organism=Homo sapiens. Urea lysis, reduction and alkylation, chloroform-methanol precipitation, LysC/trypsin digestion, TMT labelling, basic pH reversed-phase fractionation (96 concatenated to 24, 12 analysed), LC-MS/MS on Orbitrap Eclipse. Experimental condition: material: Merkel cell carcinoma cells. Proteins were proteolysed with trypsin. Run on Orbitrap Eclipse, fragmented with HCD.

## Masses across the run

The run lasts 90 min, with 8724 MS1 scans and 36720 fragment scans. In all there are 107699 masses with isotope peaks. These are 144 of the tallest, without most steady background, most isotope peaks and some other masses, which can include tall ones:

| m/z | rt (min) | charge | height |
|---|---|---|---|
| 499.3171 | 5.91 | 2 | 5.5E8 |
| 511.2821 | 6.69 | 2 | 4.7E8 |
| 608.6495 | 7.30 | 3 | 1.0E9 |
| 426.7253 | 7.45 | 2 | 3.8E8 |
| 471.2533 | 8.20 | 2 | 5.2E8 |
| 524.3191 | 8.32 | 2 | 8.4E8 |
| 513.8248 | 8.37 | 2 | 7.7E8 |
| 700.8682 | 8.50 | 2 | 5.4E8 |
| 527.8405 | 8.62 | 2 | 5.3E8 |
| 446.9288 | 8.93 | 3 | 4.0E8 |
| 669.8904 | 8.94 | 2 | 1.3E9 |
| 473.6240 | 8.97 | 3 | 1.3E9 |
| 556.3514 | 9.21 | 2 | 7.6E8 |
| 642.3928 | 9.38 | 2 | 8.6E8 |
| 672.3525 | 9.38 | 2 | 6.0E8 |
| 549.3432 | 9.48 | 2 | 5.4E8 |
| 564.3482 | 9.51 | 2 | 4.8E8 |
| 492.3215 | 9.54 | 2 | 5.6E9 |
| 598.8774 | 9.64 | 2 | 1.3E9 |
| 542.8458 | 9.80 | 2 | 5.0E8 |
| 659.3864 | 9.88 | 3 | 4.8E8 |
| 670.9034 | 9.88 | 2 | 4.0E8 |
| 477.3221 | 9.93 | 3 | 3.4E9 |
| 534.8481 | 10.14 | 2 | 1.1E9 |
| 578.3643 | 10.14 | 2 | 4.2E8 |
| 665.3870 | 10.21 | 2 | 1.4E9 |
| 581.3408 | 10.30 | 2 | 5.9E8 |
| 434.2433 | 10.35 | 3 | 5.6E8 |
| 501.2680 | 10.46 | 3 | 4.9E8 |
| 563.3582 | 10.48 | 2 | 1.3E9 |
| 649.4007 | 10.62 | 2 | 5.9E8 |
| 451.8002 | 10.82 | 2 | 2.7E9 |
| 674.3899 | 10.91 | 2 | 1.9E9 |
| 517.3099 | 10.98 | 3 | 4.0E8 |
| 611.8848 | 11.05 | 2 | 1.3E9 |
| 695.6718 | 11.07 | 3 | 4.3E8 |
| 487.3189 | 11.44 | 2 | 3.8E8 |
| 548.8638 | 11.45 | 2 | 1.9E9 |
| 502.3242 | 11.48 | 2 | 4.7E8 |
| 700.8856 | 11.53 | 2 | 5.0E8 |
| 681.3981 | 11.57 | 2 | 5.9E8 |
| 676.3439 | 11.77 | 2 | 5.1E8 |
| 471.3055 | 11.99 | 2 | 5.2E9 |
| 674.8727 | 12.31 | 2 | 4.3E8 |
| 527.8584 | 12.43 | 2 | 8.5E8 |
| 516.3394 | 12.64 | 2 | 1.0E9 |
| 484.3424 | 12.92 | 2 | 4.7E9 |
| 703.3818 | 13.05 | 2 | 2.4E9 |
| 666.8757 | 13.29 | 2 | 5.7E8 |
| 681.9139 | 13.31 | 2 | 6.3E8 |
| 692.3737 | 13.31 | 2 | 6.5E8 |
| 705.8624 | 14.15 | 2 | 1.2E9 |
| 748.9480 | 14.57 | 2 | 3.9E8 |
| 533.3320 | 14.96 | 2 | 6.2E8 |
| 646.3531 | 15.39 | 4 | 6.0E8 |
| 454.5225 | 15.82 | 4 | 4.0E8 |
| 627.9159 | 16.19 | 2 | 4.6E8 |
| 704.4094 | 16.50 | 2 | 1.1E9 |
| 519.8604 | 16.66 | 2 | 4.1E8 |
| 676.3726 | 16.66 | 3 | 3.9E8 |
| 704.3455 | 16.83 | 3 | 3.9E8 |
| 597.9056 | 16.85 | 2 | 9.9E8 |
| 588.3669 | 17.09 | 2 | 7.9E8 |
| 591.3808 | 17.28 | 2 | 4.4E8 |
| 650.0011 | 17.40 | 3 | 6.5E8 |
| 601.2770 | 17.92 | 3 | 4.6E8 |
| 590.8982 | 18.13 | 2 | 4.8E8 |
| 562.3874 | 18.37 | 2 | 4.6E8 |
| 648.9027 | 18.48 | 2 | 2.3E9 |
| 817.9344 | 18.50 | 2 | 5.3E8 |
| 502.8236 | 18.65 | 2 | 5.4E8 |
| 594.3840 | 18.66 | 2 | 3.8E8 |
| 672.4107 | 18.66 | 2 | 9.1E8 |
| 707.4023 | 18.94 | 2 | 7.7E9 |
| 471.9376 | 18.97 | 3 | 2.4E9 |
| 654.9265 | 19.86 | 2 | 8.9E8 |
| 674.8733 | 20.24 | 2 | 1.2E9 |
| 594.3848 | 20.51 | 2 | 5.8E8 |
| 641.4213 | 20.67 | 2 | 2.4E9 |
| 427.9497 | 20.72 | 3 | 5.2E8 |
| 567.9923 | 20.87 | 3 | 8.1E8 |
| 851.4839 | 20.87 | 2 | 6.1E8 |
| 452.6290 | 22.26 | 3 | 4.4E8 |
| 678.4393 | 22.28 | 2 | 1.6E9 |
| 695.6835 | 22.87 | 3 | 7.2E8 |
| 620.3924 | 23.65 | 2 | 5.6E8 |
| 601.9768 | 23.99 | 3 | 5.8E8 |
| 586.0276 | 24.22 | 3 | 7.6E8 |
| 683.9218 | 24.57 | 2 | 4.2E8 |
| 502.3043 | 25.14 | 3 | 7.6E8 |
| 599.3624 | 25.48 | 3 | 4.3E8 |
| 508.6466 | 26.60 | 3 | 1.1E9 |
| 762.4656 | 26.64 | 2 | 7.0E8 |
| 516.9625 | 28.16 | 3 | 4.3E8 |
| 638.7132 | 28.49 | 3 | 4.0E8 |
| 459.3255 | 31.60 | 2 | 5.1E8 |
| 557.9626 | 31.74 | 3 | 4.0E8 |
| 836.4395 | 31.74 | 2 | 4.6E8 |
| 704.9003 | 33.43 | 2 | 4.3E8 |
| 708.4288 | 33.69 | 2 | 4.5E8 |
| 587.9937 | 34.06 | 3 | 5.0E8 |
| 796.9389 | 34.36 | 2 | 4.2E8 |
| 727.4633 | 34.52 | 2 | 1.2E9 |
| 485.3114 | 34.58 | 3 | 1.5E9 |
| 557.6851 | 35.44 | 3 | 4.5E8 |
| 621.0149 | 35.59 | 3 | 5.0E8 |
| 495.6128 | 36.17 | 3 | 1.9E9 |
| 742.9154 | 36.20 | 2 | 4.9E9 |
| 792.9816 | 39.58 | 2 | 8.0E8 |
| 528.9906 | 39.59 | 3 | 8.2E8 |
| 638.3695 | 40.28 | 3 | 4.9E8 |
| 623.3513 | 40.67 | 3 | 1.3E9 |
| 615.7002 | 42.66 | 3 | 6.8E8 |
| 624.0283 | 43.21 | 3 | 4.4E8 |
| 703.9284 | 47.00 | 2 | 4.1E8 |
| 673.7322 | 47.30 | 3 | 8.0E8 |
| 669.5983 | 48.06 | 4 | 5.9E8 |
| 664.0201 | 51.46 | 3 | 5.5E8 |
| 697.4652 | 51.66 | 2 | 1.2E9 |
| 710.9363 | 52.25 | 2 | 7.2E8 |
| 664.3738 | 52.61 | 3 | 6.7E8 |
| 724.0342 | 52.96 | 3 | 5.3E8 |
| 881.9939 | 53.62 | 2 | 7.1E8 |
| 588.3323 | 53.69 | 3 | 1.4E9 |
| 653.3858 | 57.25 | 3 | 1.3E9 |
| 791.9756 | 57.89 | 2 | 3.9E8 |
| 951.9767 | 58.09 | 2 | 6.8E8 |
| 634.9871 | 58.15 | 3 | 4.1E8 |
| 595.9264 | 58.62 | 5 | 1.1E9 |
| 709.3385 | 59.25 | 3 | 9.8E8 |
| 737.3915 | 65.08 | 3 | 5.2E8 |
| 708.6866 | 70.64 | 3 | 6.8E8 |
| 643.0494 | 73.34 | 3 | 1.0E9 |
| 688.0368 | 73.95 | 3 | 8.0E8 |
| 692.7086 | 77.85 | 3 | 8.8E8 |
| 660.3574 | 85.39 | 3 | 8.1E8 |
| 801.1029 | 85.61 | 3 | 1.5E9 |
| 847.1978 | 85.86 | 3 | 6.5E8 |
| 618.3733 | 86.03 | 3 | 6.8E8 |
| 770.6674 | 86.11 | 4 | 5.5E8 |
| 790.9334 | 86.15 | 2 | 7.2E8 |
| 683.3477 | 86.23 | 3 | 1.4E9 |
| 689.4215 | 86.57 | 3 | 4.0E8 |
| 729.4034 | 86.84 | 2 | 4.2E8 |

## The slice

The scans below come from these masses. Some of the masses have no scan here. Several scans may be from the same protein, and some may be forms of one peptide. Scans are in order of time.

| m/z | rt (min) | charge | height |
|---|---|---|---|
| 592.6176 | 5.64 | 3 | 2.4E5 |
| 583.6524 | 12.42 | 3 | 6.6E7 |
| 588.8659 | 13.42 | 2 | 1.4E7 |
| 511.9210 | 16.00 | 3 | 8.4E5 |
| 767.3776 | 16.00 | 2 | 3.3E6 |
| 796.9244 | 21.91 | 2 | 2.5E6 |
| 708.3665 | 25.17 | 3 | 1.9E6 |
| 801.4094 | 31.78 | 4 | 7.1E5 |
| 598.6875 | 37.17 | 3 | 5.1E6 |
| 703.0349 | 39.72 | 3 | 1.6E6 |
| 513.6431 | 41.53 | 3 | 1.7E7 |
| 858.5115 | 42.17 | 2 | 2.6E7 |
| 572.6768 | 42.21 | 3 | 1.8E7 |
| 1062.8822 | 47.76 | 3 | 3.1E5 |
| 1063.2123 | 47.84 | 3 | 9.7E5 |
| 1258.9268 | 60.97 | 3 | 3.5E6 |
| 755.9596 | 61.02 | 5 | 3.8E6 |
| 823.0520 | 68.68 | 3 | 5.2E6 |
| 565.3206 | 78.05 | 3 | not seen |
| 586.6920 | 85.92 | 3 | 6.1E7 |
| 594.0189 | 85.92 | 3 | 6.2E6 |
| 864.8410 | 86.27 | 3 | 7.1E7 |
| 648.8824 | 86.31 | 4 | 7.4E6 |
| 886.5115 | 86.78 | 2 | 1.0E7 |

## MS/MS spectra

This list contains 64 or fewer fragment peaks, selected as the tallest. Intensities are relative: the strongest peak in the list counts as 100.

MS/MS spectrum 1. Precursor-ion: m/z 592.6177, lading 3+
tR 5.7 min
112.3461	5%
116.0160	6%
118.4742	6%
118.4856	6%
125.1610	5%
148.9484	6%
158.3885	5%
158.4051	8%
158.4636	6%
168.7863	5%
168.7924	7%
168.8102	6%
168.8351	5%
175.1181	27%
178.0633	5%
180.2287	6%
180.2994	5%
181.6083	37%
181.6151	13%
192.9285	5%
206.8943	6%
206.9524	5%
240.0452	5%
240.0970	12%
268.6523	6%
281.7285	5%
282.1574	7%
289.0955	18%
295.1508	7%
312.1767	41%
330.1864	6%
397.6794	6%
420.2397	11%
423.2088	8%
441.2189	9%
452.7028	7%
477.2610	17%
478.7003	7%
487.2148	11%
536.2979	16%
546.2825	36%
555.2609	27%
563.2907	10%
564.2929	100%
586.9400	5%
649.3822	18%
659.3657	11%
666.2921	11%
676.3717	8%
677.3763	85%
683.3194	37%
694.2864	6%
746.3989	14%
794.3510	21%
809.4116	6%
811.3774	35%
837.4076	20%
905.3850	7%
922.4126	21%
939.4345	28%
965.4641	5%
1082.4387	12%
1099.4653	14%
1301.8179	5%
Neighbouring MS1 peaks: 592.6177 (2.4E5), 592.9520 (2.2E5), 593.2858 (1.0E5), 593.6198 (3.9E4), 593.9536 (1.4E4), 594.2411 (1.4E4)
Marked peaks:
- y1, 175.12
- int C[+57.0215]Q, 289.10
- y2-NH3, 295.15
- y2, 312.18
- y6-NH3 2+, 397.68
- b1, 420.24
- y3-H2O, 423.21
- y3, 441.22
- b2, 477.26
- a3, 536.30
- b3-H2O, 546.28
- y4, 555.26
- b3, 564.29
- p-NH3 3+, 586.94
- a4, 649.38
- b4-H2O, 659.37
- y5-NH3, 666.29
- b4, 677.38
- y5, 683.32
- y6-NH3, 794.35
- a5, 809.41
- y6, 811.38
- b5, 837.41
- y7-NH3, 922.41
- y7, 939.43
- b6, 965.46
- y8-NH3, 1082.44
- y8, 1099.47
Sequences that fit:
  [+304.2071]-DGSLC[+57.0215]QQQNEHR: 0.99

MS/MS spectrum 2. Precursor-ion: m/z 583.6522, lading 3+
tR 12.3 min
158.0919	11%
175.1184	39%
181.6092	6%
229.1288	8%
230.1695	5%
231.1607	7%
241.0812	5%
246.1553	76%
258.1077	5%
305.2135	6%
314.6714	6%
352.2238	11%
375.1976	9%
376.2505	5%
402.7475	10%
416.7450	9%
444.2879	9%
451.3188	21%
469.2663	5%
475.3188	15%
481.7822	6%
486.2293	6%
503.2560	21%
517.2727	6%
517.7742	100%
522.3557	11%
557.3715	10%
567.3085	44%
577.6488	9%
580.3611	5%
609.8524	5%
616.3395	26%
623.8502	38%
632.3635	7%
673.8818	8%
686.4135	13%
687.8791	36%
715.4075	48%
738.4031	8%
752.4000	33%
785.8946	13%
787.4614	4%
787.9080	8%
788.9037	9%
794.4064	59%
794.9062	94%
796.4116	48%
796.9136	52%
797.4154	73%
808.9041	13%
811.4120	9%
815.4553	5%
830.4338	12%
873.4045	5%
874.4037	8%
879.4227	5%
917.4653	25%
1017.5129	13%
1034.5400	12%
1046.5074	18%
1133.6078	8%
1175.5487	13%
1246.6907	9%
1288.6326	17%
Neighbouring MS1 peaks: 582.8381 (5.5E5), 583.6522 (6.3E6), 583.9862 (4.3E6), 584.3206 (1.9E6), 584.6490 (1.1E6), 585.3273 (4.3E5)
Marked peaks:
- y1-NH3, 158.09
- y1, 175.12
- y2-NH3, 229.13
- b1 2+, 231.16
- y2, 246.16
- int QE, 258.11
- intact tag, 305.21
- b3 2+, 352.22
- y3, 375.20
- b4 2+, 416.75
- y4-NH3, 486.23
- y4, 503.26
- b6 2+, 517.77
- b2-NH3, 557.37
- b7 2+, 567.31
- p-H2O 3+, 577.65
- y5, 616.34
- b8 2+, 623.85
- b3-NH3, 686.41
- b9 2+, 687.88
- y6, 715.41
- b10 2+, 752.40
- b4-NH3, 815.46
- y7, 830.43
- y8, 917.47
- b6-NH3, 1017.51
- b6, 1034.54
- y9, 1046.51
- b7, 1133.61
- y10, 1175.55
- b8, 1246.69
- y11, 1288.63
Sequences that fit:
  [+304.2071]-RLEESDVLQEAR: 0.99

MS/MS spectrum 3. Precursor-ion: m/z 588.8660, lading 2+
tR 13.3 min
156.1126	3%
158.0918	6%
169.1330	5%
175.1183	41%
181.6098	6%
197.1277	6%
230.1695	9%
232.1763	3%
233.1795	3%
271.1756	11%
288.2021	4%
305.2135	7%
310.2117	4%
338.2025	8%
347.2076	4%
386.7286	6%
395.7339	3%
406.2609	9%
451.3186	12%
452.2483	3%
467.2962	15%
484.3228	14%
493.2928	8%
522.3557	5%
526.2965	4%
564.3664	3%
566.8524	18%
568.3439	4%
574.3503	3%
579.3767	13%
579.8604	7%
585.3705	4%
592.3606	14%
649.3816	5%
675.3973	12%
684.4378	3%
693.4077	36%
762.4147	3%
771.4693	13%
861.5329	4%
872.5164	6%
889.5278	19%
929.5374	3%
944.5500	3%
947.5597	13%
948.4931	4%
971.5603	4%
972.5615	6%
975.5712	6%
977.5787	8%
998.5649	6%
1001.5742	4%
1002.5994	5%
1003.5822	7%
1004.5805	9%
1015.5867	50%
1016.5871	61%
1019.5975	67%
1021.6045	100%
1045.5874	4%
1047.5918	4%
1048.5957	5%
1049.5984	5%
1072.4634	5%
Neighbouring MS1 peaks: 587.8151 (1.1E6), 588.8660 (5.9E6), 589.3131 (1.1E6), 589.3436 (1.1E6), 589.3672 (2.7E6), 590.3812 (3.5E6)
Marked peaks:
- y1-NH3, 158.09
- y1, 175.12
- y2-NH3, 271.18
- y2, 288.20
- intact tag, 305.21
- int PVL, 310.21
- b1, 406.26
- y4-NH3, 467.30
- y4, 484.32
- b2, 493.29
- a3, 564.37
- y5-NH3, 568.34
- b3-H2O, 574.35
- p-H2O 2+, 579.86
- y5, 585.37
- b3, 592.36
- b4-H2O, 675.40
- y6, 684.44
- b4, 693.41
- y7, 771.47
- a6, 861.53
- b6, 889.53
Sequences that fit:
  [+304.2071]-TSVTPVLR: 0.99

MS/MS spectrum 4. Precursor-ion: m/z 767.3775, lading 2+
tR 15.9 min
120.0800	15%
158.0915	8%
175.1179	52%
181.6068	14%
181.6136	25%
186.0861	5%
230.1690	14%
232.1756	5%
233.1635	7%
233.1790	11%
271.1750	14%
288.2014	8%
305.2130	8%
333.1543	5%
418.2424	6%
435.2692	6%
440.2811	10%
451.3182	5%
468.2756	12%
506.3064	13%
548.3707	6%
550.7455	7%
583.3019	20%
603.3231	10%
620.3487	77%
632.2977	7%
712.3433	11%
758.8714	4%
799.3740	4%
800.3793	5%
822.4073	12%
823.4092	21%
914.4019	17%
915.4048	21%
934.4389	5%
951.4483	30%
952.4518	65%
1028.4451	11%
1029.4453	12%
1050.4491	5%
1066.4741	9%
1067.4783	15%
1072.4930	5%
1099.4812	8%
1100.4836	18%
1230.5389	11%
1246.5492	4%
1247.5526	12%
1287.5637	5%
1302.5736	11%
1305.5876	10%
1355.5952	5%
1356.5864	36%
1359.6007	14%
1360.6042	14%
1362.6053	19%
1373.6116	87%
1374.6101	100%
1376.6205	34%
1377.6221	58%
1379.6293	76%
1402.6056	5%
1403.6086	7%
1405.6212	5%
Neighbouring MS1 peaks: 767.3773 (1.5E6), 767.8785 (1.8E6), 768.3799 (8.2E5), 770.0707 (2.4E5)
Marked peaks:
- immonium F, 120.08
- y1-NH3, 158.09
- y1, 175.12
- y2-NH3, 271.18
- y2, 288.20
- intact tag, 305.21
- int NAF, 333.15
- y3-NH3, 418.24
- y3, 435.27
- a1, 440.28
- b1, 468.28
- y4, 506.31
- b2, 583.30
- y5-NH3, 603.32
- y5, 620.35
- b3, 712.34
- b4, 799.37
- y7, 822.41
- b5, 914.40
- y8, 951.45
- b6, 1028.45
- b6 isotope, 1029.45
- y9, 1066.47
- b7, 1099.48
- b8, 1246.55
Sequences that fit:
  [+304.2071]-YDESDNAFIR: 0.99

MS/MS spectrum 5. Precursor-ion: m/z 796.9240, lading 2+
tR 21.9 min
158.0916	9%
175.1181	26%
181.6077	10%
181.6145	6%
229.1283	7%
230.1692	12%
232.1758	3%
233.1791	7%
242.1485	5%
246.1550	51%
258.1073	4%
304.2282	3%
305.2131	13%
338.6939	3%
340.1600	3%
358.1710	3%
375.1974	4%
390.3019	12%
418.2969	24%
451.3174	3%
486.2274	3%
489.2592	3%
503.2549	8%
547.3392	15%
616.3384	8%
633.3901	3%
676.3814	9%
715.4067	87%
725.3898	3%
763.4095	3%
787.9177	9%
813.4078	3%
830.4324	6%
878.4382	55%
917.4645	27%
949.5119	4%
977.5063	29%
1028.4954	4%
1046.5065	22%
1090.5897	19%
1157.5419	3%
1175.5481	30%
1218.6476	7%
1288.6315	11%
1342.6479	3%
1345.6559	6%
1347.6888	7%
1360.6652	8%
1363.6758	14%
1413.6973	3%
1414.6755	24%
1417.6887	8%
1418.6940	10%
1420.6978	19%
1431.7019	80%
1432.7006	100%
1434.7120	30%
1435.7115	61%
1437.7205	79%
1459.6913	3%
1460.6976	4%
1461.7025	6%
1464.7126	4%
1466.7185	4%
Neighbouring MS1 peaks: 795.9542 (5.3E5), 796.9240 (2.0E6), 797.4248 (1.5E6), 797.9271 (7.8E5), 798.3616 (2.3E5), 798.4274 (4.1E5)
Compared with scan 2, the neutral mass is about 156.10 Da lighter. Shared peaks include that scan's y3, y4, y5, y6, y7, y8, y9 and y10. Shifted by that mass: scan 2's b6 to 878.44 (b5 here), b7 to 977.51 (b6 here), b8 to 1090.59 (b7 here).
Marked peaks:
- y1-NH3, 158.09
- y1, 175.12
- y2-NH3, 229.13
- int LQ, 242.15
- y2, 246.16
- int QE, 258.11
- intact tag, 305.21
- y3-NH3, 358.17
- y3, 375.20
- a1, 390.30
- b1, 418.30
- y4-NH3, 486.23
- y4, 503.25
- b2, 547.34
- y5, 616.34
- b3, 676.38
- y6, 715.41
- b4, 763.41
- p-H2O 2+, 787.92
- y7-NH3, 813.41
- y7, 830.43
- b5, 878.44
- y8, 917.46
- a6, 949.51
- b6, 977.51
- y9-H2O, 1028.50
- y9, 1046.51
- b7, 1090.59
- y10-H2O, 1157.54
- y10, 1175.55
- b8, 1218.65
- b9, 1347.69
Sequences that fit:
  [+304.2071]-LEESDVLQEAR: 0.99

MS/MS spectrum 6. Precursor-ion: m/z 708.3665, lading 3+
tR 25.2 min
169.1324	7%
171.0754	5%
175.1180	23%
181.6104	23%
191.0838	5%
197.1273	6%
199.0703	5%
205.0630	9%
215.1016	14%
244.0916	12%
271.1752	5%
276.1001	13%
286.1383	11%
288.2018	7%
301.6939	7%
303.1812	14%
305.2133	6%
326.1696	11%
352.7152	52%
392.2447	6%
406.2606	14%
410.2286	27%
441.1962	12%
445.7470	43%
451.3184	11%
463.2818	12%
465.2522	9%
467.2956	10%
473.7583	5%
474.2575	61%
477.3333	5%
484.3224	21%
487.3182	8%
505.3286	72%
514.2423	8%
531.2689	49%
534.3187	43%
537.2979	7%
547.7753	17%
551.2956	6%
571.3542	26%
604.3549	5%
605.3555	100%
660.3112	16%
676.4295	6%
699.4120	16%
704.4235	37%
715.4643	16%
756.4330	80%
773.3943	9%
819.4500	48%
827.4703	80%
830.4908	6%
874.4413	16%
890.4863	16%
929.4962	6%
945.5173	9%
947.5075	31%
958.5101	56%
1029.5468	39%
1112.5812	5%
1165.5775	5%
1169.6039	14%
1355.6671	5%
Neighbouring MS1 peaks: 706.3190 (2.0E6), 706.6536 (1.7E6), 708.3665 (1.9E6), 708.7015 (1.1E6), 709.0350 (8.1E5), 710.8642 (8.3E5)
Marked peaks:
- int PV-CO, 169.13
- y1, 175.12
- int PV, 197.13
- int GM[+15.9949], 205.06
- int VD, 215.10
- int DAG, 244.09
- y2-NH3, 271.18
- int AGM[+15.9949], 276.10
- int AVD, 286.14
- y2, 288.20
- intact tag, 305.21
- b1, 392.24
- b2, 463.28
- y4-NH3, 467.30
- y4, 484.32
- b3, 534.32
- y5, 571.35
- b4, 605.36
- a5, 676.43
- y6, 699.41
- b5, 704.42
- y7, 756.43
- b6, 819.45
- y8, 827.47
- b7, 890.49
- b8-H2O, 929.50
- b8, 947.51
- y9, 958.51
- y10, 1029.55
- y11-CH4SO, 1112.58
- b10, 1165.58
- y12-CH4SO, 1169.60
- y14-CH4SO, 1355.67
Sequences that fit:
  [+304.2071]-SAAAVDAGM[+15.9949]AMAGQSPVLR: 0.99

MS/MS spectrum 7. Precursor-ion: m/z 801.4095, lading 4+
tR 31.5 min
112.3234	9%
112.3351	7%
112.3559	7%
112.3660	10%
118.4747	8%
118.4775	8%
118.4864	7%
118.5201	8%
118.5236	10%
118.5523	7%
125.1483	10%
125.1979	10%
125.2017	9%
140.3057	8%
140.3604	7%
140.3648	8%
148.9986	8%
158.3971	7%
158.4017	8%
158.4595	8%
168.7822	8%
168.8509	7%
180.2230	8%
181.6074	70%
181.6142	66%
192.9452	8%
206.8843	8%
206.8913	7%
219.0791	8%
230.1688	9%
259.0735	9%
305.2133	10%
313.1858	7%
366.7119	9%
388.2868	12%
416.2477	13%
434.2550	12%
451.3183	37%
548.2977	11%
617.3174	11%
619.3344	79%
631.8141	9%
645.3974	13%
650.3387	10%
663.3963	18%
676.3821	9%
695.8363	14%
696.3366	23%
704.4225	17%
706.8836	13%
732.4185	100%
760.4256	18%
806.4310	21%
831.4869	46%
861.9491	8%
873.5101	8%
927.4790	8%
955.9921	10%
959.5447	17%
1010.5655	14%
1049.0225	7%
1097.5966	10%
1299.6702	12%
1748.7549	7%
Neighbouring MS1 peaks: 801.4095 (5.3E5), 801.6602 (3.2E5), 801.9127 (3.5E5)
Marked peaks:
- int M[+15.9949]A, 219.08
- intact tag, 305.21
- int AQL, 313.19
- b1, 434.26
- y1, 451.32
- b2, 548.30
- b3, 619.33
- y3, 645.40
- y9 2+, 650.34
- a4, 704.42
- y10 2+, 706.88
- b4, 732.42
- y4, 760.43
- y12 2+, 806.43
- b5, 831.49
- y13-NH3 2+, 861.95
- y5, 873.51
- y14 2+, 927.48
- y15 2+, 955.99
- b6, 959.54
- y6, 1010.57
- y17 2+, 1049.02
- y7, 1097.60
- y9, 1299.67
Sequences that fit:
  [+304.2071]-ENALVQM[+15.9949]ADGNQAQLAMSHLN[+0.9840]GHK[+304.2071]: 0.99

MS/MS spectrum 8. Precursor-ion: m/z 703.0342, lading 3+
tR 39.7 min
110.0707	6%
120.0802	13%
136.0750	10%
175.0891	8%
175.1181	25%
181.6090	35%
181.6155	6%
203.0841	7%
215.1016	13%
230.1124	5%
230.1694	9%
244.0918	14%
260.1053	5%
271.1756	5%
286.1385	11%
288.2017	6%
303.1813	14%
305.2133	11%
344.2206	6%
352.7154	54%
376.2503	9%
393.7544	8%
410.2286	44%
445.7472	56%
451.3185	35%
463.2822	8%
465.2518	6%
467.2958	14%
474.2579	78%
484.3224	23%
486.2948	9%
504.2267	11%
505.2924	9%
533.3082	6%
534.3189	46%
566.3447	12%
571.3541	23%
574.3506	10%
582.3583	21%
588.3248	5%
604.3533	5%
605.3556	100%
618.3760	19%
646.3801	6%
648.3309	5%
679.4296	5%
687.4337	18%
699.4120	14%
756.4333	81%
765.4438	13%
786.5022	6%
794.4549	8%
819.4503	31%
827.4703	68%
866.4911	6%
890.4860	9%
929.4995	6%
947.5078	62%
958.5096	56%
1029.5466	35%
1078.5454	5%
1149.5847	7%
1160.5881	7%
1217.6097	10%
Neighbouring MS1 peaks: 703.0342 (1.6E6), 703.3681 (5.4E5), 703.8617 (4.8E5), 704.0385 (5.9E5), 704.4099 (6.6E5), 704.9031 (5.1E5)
Compared with scan 6, this peptide measures about 16.00 Da lighter. The peaks in common include that scan's y2, y4, y5, y6, y7, y8, y9 and y10. Shifted by that mass: that scan's b10 to 1149.58.
Marked peaks:
- int MA-CO, 175.09
- y1, 175.12
- int MA, 203.08
- int VD, 215.10
- int DAG, 244.09
- int AGM, 260.11
- y2-NH3, 271.18
- int AVD, 286.14
- y2, 288.20
- intact tag, 305.21
- b2, 463.28
- y4-NH3, 467.30
- y4, 484.32
- b3, 534.32
- y5, 571.35
- b4, 605.36
- y6, 699.41
- y7, 756.43
- b6, 819.45
- y8, 827.47
- b7, 890.49
- b8-H2O, 929.50
- b8, 947.51
- y9, 958.51
- y10, 1029.55
- b9, 1078.55
- b10, 1149.58
- y11, 1160.59
- y12, 1217.61
Sequences that fit:
  [+304.2071]-SAAAVDAGMAMAGQSPVLR: 0.99

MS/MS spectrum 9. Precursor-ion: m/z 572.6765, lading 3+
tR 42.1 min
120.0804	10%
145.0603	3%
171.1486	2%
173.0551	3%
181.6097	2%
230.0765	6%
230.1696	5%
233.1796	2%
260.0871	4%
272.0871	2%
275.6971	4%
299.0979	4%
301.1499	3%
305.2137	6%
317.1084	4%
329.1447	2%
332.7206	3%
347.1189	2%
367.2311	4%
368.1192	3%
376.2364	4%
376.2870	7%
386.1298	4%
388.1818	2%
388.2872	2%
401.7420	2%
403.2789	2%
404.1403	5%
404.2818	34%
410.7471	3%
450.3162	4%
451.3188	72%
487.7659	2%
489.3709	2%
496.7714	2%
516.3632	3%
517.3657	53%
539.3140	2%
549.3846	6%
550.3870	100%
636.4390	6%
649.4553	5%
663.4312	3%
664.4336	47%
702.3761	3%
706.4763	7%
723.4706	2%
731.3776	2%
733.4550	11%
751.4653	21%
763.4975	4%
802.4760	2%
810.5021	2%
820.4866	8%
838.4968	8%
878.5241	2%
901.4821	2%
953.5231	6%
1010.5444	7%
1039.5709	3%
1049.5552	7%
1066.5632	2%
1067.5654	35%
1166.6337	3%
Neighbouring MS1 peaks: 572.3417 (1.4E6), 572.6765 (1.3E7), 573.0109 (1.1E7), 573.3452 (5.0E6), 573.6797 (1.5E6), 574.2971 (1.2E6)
Marked peaks:
- immonium F, 120.08
- int N[+0.9840]G-CO, 145.06
- int N[+0.9840]G, 173.06
- int N[+0.9840]GG, 230.08
- int SN[+0.9840]G, 260.09
- y2 2+, 275.70
- intact tag, 305.21
- int SN[+0.9840]GG, 317.11
- int N[+0.9840]GGV, 329.14
- int SSN[+0.9840]G, 347.12
- a1, 376.29
- b1, 404.28
- y1, 451.32
- a2, 489.37
- b2, 517.37
- y2, 550.39
- a3, 636.44
- y3, 649.46
- b3, 664.43
- y4, 706.48
- a4, 723.47
- b4-H2O, 733.46
- b4, 751.47
- y5, 763.50
- a5, 810.50
- b5-H2O, 820.49
- b5, 838.50
- y6, 878.52
- b6, 953.52
- b7, 1010.54
- a8, 1039.57
- b8-H2O, 1049.56
- b8, 1067.57
- b9, 1166.63
Sequences that fit:
  [+304.2071]-VLFSSN[+0.9840]GGVVK[+304.2071]: 0.99

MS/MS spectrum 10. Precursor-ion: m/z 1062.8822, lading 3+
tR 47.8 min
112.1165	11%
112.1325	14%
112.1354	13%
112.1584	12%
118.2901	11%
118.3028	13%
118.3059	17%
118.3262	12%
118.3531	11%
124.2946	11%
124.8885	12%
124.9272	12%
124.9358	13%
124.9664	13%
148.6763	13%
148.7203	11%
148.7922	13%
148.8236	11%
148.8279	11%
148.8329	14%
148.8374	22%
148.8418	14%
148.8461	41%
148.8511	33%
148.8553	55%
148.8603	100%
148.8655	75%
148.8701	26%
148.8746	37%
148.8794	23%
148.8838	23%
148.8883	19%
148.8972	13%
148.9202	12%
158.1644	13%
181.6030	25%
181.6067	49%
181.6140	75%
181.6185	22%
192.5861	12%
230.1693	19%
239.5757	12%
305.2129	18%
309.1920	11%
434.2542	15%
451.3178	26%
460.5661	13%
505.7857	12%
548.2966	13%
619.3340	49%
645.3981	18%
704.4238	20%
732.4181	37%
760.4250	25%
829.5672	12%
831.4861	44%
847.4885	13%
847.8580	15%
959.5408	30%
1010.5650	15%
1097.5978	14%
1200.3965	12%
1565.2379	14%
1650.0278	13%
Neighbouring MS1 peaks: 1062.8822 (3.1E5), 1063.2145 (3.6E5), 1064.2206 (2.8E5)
Compared with scan 7, the neutral mass is about 15.98 Da lighter. Shared peaks include scan 7's b4, b5, b6, y1, y3, y4, y6 and y7.
Marked peaks:
- intact tag, 305.21
- b1, 434.25
- y1, 451.32
- y6 2+, 505.79
- b2, 548.30
- b3, 619.33
- y3, 645.40
- a4, 704.42
- b4, 732.42
- y4, 760.43
- b5, 831.49
- b6, 959.54
- y6, 1010.57
- y7, 1097.60
Sequences that fit:
  [+304.2071]-ENALVQMADGNQAQLAMSHLN[+0.9840]GHK[+304.2071]: 0.90

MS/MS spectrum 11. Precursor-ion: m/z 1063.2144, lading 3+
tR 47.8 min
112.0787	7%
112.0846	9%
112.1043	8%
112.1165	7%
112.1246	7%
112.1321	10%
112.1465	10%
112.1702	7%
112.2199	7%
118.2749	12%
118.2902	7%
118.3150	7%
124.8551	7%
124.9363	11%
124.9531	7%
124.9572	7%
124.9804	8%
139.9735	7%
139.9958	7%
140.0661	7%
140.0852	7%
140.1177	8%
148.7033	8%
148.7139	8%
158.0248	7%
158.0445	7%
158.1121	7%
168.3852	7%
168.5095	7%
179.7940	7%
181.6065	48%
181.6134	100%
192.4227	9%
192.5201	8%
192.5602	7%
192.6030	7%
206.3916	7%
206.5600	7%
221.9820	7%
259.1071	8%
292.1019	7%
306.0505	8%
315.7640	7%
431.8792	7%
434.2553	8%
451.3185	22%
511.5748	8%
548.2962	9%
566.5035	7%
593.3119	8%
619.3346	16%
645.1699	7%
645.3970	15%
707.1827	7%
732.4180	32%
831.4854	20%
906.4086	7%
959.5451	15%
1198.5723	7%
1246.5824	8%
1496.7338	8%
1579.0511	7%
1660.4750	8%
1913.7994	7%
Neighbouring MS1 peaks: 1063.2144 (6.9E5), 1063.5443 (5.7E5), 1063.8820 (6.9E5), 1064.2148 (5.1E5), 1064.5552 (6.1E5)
Marked peaks:
- b1, 434.26
- y1, 451.32
- b2, 548.30
- b3, 619.33
- y3, 645.40
- b4, 732.42
- b5, 831.49
- b6, 959.55
Sequences that fit:
  [+304.2071]-ENALVQMADGNQAQLAMSHLN[+0.9840]GHK[+304.2071] selected as M+1: 0.70
  [+304.2071]-ENALVQMADGN[+0.9840]QAQLAMSHLNGHK[+304.2071] selected as M+1: 0.10
  another sequence or form: 0.20

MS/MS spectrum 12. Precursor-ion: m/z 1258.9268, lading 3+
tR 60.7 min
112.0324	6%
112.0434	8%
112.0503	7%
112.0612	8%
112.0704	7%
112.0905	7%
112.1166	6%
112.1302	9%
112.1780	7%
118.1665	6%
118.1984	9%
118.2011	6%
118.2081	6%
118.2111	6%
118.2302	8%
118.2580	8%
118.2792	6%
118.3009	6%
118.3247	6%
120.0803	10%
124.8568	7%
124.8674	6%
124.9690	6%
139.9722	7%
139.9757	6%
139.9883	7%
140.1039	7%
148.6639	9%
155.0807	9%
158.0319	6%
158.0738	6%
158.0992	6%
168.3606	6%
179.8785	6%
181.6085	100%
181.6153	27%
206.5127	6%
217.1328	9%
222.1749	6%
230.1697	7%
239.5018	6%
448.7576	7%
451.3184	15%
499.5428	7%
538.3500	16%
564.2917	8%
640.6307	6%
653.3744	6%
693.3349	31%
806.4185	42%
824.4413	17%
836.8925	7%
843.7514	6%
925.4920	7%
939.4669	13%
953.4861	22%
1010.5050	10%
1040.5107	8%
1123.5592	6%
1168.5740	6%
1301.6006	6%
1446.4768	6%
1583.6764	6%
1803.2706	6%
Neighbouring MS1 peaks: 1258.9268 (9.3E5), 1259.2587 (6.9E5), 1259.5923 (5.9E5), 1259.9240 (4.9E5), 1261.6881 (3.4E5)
Marked peaks:
- immonium F, 120.08
- y1, 451.32
- y2, 538.35
- b3, 564.29
- y3, 653.37
- b4, 693.33
- b5, 806.42
- y5, 824.44
- a6, 925.49
- y6, 939.47
- b6, 953.49
- y7, 1010.51
- b7, 1040.51
- b8-H2O, 1123.56
- y9, 1168.57
- b9, 1301.60
Sequences that fit:
  [+304.2071]-GSDELFSTC[+57.0215]VTNGPFIMSSNSASAAN[+0.9840]GNDSK[+304.2071]: 0.90

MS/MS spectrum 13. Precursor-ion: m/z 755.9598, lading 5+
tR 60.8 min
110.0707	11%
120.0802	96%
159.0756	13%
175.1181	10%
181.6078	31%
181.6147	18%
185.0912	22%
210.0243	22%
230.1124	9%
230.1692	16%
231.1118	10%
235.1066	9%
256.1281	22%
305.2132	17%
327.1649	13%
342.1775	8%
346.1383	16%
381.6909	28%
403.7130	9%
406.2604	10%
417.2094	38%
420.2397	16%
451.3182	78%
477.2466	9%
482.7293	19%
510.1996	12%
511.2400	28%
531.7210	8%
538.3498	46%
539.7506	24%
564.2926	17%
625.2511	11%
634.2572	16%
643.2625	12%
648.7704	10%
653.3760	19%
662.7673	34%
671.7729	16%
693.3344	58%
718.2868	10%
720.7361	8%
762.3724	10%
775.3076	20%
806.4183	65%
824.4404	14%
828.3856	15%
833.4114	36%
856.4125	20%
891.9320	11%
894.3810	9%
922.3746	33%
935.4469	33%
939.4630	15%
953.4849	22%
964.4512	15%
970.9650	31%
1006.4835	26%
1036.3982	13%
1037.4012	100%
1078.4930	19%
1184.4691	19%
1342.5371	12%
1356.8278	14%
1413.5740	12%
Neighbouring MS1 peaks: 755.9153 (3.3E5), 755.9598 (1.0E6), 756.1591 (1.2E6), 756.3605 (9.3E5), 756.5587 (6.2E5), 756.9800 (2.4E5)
Marked peaks:
- immonium F, 120.08
- int ASA, 230.11
- intact tag, 305.21
- y1, 451.32
- y2, 538.35
- b3, 564.29
- y3, 653.38
- b4, 693.33
- b5, 806.42
- y5, 824.44
- y6, 939.46
- b6, 953.48
Sequences that fit:
  [+304.2071]-GSDELFSTC[+57.0215]VTNGPFIMSSNSASAAN[+0.9840]GNDSK[+304.2071] selected as M+1: 0.85
  another sequence or form: 0.15

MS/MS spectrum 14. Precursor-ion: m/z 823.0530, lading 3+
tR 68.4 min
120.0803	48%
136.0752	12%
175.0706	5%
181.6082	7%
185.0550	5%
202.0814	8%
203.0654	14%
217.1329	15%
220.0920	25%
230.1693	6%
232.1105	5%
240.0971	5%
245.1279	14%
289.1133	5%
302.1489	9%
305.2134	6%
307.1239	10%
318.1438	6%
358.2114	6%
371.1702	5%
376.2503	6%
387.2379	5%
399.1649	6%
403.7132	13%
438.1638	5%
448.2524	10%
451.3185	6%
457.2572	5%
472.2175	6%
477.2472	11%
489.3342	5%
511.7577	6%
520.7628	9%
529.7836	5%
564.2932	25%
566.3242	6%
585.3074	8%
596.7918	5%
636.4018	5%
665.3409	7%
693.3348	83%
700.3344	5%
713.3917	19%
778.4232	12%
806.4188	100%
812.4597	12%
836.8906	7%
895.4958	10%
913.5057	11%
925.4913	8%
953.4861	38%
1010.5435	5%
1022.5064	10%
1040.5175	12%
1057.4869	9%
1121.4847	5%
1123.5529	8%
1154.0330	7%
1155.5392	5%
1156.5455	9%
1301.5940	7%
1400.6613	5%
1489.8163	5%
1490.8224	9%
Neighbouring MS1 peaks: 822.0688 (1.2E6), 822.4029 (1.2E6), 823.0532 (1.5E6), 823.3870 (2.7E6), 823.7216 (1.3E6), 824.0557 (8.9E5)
Compared with scan 12, this peptide measures about 1307.62 Da lighter. The peaks in common include scan 12's b3, b4, b5, b6, b7 and b9.
Marked peaks:
- immonium F, 120.08
- int SS, 175.07
- y2-H2O, 202.08
- y2-NH3, 203.07
- int PF-CO, 217.13
- y2, 220.09
- int PF, 245.13
- y3-H2O, 289.11
- int GPF, 302.15
- intact tag, 305.21
- y3, 307.12
- int PFI, 358.21
- y4, 438.16
- b3, 564.29
- a4, 665.34
- b4, 693.33
- a5, 778.42
- b5, 806.42
- a6, 925.49
- b6, 953.49
- b7-H2O, 1022.51
- b7, 1040.52
- b8-H2O, 1123.55
- b9, 1301.59
- b10, 1400.66
Sequences that fit:
  [+304.2071]-GSDELFSTC[+57.0215]VTNGPFIMSSN: 0.99

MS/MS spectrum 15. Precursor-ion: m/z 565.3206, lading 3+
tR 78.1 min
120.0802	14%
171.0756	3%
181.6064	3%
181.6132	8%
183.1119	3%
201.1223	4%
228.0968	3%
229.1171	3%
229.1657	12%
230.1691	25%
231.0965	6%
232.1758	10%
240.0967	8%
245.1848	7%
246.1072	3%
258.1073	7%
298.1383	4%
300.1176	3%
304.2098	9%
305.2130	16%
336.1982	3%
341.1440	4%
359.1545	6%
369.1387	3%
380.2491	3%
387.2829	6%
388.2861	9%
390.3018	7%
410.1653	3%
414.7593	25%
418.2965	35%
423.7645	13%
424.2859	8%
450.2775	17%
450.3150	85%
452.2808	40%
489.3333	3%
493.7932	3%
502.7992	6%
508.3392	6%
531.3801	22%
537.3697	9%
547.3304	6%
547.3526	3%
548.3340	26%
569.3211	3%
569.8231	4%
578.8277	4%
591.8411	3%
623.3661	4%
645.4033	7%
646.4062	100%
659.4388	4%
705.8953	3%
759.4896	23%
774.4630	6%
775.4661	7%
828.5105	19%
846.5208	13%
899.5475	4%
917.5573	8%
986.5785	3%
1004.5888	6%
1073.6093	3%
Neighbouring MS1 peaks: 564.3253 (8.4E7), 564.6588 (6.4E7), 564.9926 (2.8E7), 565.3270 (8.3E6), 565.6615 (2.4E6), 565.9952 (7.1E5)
Marked peaks:
- int SAS-H2O, 228.10
- y2, 245.18
- int SAS, 246.11
- intact tag, 305.21
- int TEQ-H2O, 341.14
- int TEQ, 359.15
- a1, 390.30
- b1, 418.30
- b2, 531.38
- b3, 646.41
- b4, 759.49
- b5-H2O, 828.51
- b5, 846.52
- b6-H2O, 899.55
- b6, 917.56
- b7-H2O, 986.58
- b7, 1004.59
- b8-H2O, 1073.61
Sequences that fit:
  [+304.2071]-LLDISASSTEQIL: 0.99

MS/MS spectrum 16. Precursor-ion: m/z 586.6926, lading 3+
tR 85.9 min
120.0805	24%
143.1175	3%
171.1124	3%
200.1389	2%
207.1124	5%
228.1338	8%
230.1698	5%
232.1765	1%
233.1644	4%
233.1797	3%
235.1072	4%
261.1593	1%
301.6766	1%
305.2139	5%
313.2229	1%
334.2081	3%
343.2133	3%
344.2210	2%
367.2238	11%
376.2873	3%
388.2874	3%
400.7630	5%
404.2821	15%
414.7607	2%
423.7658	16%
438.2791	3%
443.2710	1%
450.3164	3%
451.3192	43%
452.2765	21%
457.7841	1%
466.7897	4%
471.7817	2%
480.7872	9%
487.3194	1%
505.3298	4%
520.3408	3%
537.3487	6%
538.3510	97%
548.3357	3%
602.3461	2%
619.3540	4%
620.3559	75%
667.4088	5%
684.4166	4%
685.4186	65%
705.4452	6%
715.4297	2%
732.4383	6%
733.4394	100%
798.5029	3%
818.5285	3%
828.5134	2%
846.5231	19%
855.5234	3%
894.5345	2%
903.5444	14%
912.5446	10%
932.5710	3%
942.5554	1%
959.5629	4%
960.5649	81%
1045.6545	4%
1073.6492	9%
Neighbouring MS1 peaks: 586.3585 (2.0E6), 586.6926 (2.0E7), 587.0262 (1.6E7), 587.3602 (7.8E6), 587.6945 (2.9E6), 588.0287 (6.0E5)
Marked peaks:
- immonium F, 120.08
- int LG-CO, 143.12
- int LG, 171.11
- int FS-CO, 207.11
- int LGG, 228.13
- int LF-CO, 233.16
- int FS, 235.11
- int LF, 261.16
- intact tag, 305.21
- y3-H2O 2+, 334.21
- y3 2+, 343.21
- a1, 376.29
- b1, 404.28
- y1, 451.32
- b2-H2O, 487.32
- b2, 505.33
- y2-H2O, 520.34
- y2, 538.35
- b3-H2O, 602.35
- b3, 620.36
- y3-H2O, 667.41
- y3, 685.42
- a4, 705.45
- b4-H2O, 715.43
- b4, 733.44
- y4, 798.50
- a5, 818.53
- b5-H2O, 828.51
- b5, 846.52
- y5, 855.52
- y6-H2O, 894.53
- b6, 903.54
- y6, 912.54
- a7, 932.57
- b7-H2O, 942.56
- b7, 960.56
- a8, 1045.65
- b8, 1073.65
Sequences that fit:
  [+304.2071]-VTDLLGGLFSK[+304.2071]: 0.99

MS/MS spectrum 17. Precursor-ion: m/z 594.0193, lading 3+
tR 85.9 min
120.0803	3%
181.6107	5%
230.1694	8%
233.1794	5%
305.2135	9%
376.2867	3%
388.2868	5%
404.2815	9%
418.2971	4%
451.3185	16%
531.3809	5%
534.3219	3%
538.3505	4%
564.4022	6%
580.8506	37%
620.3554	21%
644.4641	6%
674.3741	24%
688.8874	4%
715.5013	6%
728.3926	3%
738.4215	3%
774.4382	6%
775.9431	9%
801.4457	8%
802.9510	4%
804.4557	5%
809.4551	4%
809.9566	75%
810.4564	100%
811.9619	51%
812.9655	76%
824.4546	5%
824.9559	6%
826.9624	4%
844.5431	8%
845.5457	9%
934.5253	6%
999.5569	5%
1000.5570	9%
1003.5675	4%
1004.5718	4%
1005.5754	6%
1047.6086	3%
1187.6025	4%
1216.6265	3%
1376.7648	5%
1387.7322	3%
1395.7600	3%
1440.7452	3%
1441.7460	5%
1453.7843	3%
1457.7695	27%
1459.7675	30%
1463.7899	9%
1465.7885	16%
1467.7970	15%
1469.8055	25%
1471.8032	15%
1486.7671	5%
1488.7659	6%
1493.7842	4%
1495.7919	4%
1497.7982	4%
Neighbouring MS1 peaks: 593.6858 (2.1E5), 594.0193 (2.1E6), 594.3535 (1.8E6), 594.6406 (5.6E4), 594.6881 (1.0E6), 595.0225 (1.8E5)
Marked peaks: nothing assigned
Sequences that fit: not identified

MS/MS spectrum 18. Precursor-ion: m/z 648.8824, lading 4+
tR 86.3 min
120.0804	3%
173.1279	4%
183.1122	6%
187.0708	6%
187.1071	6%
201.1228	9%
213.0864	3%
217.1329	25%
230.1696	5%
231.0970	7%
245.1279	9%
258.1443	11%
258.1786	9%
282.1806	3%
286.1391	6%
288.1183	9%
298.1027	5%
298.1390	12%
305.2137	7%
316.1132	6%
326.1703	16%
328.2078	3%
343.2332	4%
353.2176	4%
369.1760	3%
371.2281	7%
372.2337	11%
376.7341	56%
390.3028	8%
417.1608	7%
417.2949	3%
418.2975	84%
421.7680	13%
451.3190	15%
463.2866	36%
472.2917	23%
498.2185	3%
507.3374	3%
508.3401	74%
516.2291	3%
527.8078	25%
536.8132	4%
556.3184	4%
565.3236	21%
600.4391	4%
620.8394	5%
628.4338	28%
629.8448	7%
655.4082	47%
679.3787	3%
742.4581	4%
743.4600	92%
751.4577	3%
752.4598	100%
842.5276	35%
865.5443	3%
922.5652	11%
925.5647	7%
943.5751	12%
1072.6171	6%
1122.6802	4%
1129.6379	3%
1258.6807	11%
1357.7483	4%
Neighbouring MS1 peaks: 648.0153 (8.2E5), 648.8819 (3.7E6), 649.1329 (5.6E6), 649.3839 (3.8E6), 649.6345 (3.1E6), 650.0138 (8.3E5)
Marked peaks:
- immonium F, 120.08
- int VT-CO, 173.13
- int VT-H2O, 183.11
- int EG, 187.07
- int VT, 201.12
- int TE-H2O, 213.09
- int PF-CO, 217.13
- int TE, 231.10
- int PF, 245.13
- int SLG, 258.14
- int GEV, 286.14
- int TEG, 288.12
- int EGE-H2O, 298.10
- intact tag, 305.21
- int EGE, 316.11
- int PID, 326.17
- y3 2+, 328.21
- int ISLG, 371.23
- y4 2+, 376.73
- a1, 390.30
- int TEGE, 417.16
- b1, 418.30
- y1, 451.32
- y2, 508.34
- a3, 600.44
- b3, 628.43
- y3, 655.41
- b4, 743.46
- y4, 752.46
- b5, 842.53
- y5, 865.54
- y6, 922.57
- b6-H2O, 925.56
- b6, 943.58
- b7, 1072.62
- y8, 1122.68
- b8, 1129.64
- b9, 1258.68
- b10, 1357.75
Sequences that fit:
  [+304.2071]-LPIDVTEGEVISLGLPFGK[+304.2071]: 0.99

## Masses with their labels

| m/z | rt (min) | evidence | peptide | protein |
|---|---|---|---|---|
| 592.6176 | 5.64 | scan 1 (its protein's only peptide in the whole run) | [+304.2071]-DGSLC[+57.0215]QQQNEHR | MAP4K3 (rests on one peptide) |
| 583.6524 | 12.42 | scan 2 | [+304.2071]-RLEESDVLQEAR | TIMM44 |
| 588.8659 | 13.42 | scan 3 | [+304.2071]-TSVTPVLR | PTBP1 |
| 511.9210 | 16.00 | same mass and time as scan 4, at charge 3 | [+304.2071]-YDESDNAFIR | TIMM44 |
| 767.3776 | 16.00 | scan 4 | [+304.2071]-YDESDNAFIR | TIMM44 |
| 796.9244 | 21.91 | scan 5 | [+304.2071]-LEESDVLQEAR | TIMM44 |
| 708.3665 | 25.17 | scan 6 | [+304.2071]-SAAAVDAGM[+15.9949]AMAGQSPVLR | PTBP1 |
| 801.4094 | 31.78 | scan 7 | [+304.2071]-ENALVQM[+15.9949]ADGNQAQLAMSHLN[+0.9840]GHK[+304.2071] | PTBP1 |
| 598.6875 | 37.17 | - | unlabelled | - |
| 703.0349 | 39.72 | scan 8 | [+304.2071]-SAAAVDAGMAMAGQSPVLR | PTBP1 |
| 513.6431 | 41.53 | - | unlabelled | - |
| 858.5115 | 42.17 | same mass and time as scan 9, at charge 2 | [+304.2071]-VLFSSN[+0.9840]GGVVK[+304.2071] | PTBP1 |
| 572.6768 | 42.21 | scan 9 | [+304.2071]-VLFSSN[+0.9840]GGVVK[+304.2071] | PTBP1 |
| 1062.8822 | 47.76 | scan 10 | [+304.2071]-ENALVQMADGNQAQLAMSHLN[+0.9840]GHK[+304.2071] | PTBP1 |
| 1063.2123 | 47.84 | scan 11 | [+304.2071]-ENALVQMADGNQAQLAMSHLN[+0.9840]GHK[+304.2071] selected as M+1 (uncertain) | PTBP1, if the peptide is right |
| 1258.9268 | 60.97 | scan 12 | [+304.2071]-GSDELFSTC[+57.0215]VTNGPFIMSSNSASAAN[+0.9840]GNDSK[+304.2071] | PTBP1 |
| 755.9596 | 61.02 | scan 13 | [+304.2071]-GSDELFSTC[+57.0215]VTNGPFIMSSNSASAAN[+0.9840]GNDSK[+304.2071] selected as M+1 | PTBP1 |
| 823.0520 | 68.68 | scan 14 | [+304.2071]-GSDELFSTC[+57.0215]VTNGPFIMSSN | PTBP1 |
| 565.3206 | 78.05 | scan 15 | [+304.2071]-LLDISASSTEQIL | TIMM44 |
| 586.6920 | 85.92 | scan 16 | [+304.2071]-VTDLLGGLFSK[+304.2071] | TIMM44 |
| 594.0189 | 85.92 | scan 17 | unlabelled | - |
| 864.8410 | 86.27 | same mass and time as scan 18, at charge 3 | [+304.2071]-LPIDVTEGEVISLGLPFGK[+304.2071] | PTBP1 |
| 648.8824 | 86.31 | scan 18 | [+304.2071]-LPIDVTEGEVISLGLPFGK[+304.2071] | PTBP1 |
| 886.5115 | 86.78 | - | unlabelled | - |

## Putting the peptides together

- Scans 2, 4, 5, 15 and 16: 5 peptides of Mitochondrial import inner membrane translocase subunit TIM44 (TIMM44, O43615). These scans cover residues 90-101, 265-274, 283-293 and 440-452 of its 452 residues.
- Scans 3, 6, 7, 8, 9, 10, 12, 13, 14 and 18: 7 peptides of Polypyrimidine tract-binding protein 1 (PTBP1, P26599). These scans cover residues 15-45, 66-84, 115-122, 167-185, 401-424 and 498-508 of its 557 residues. Scan 11 may belong here too.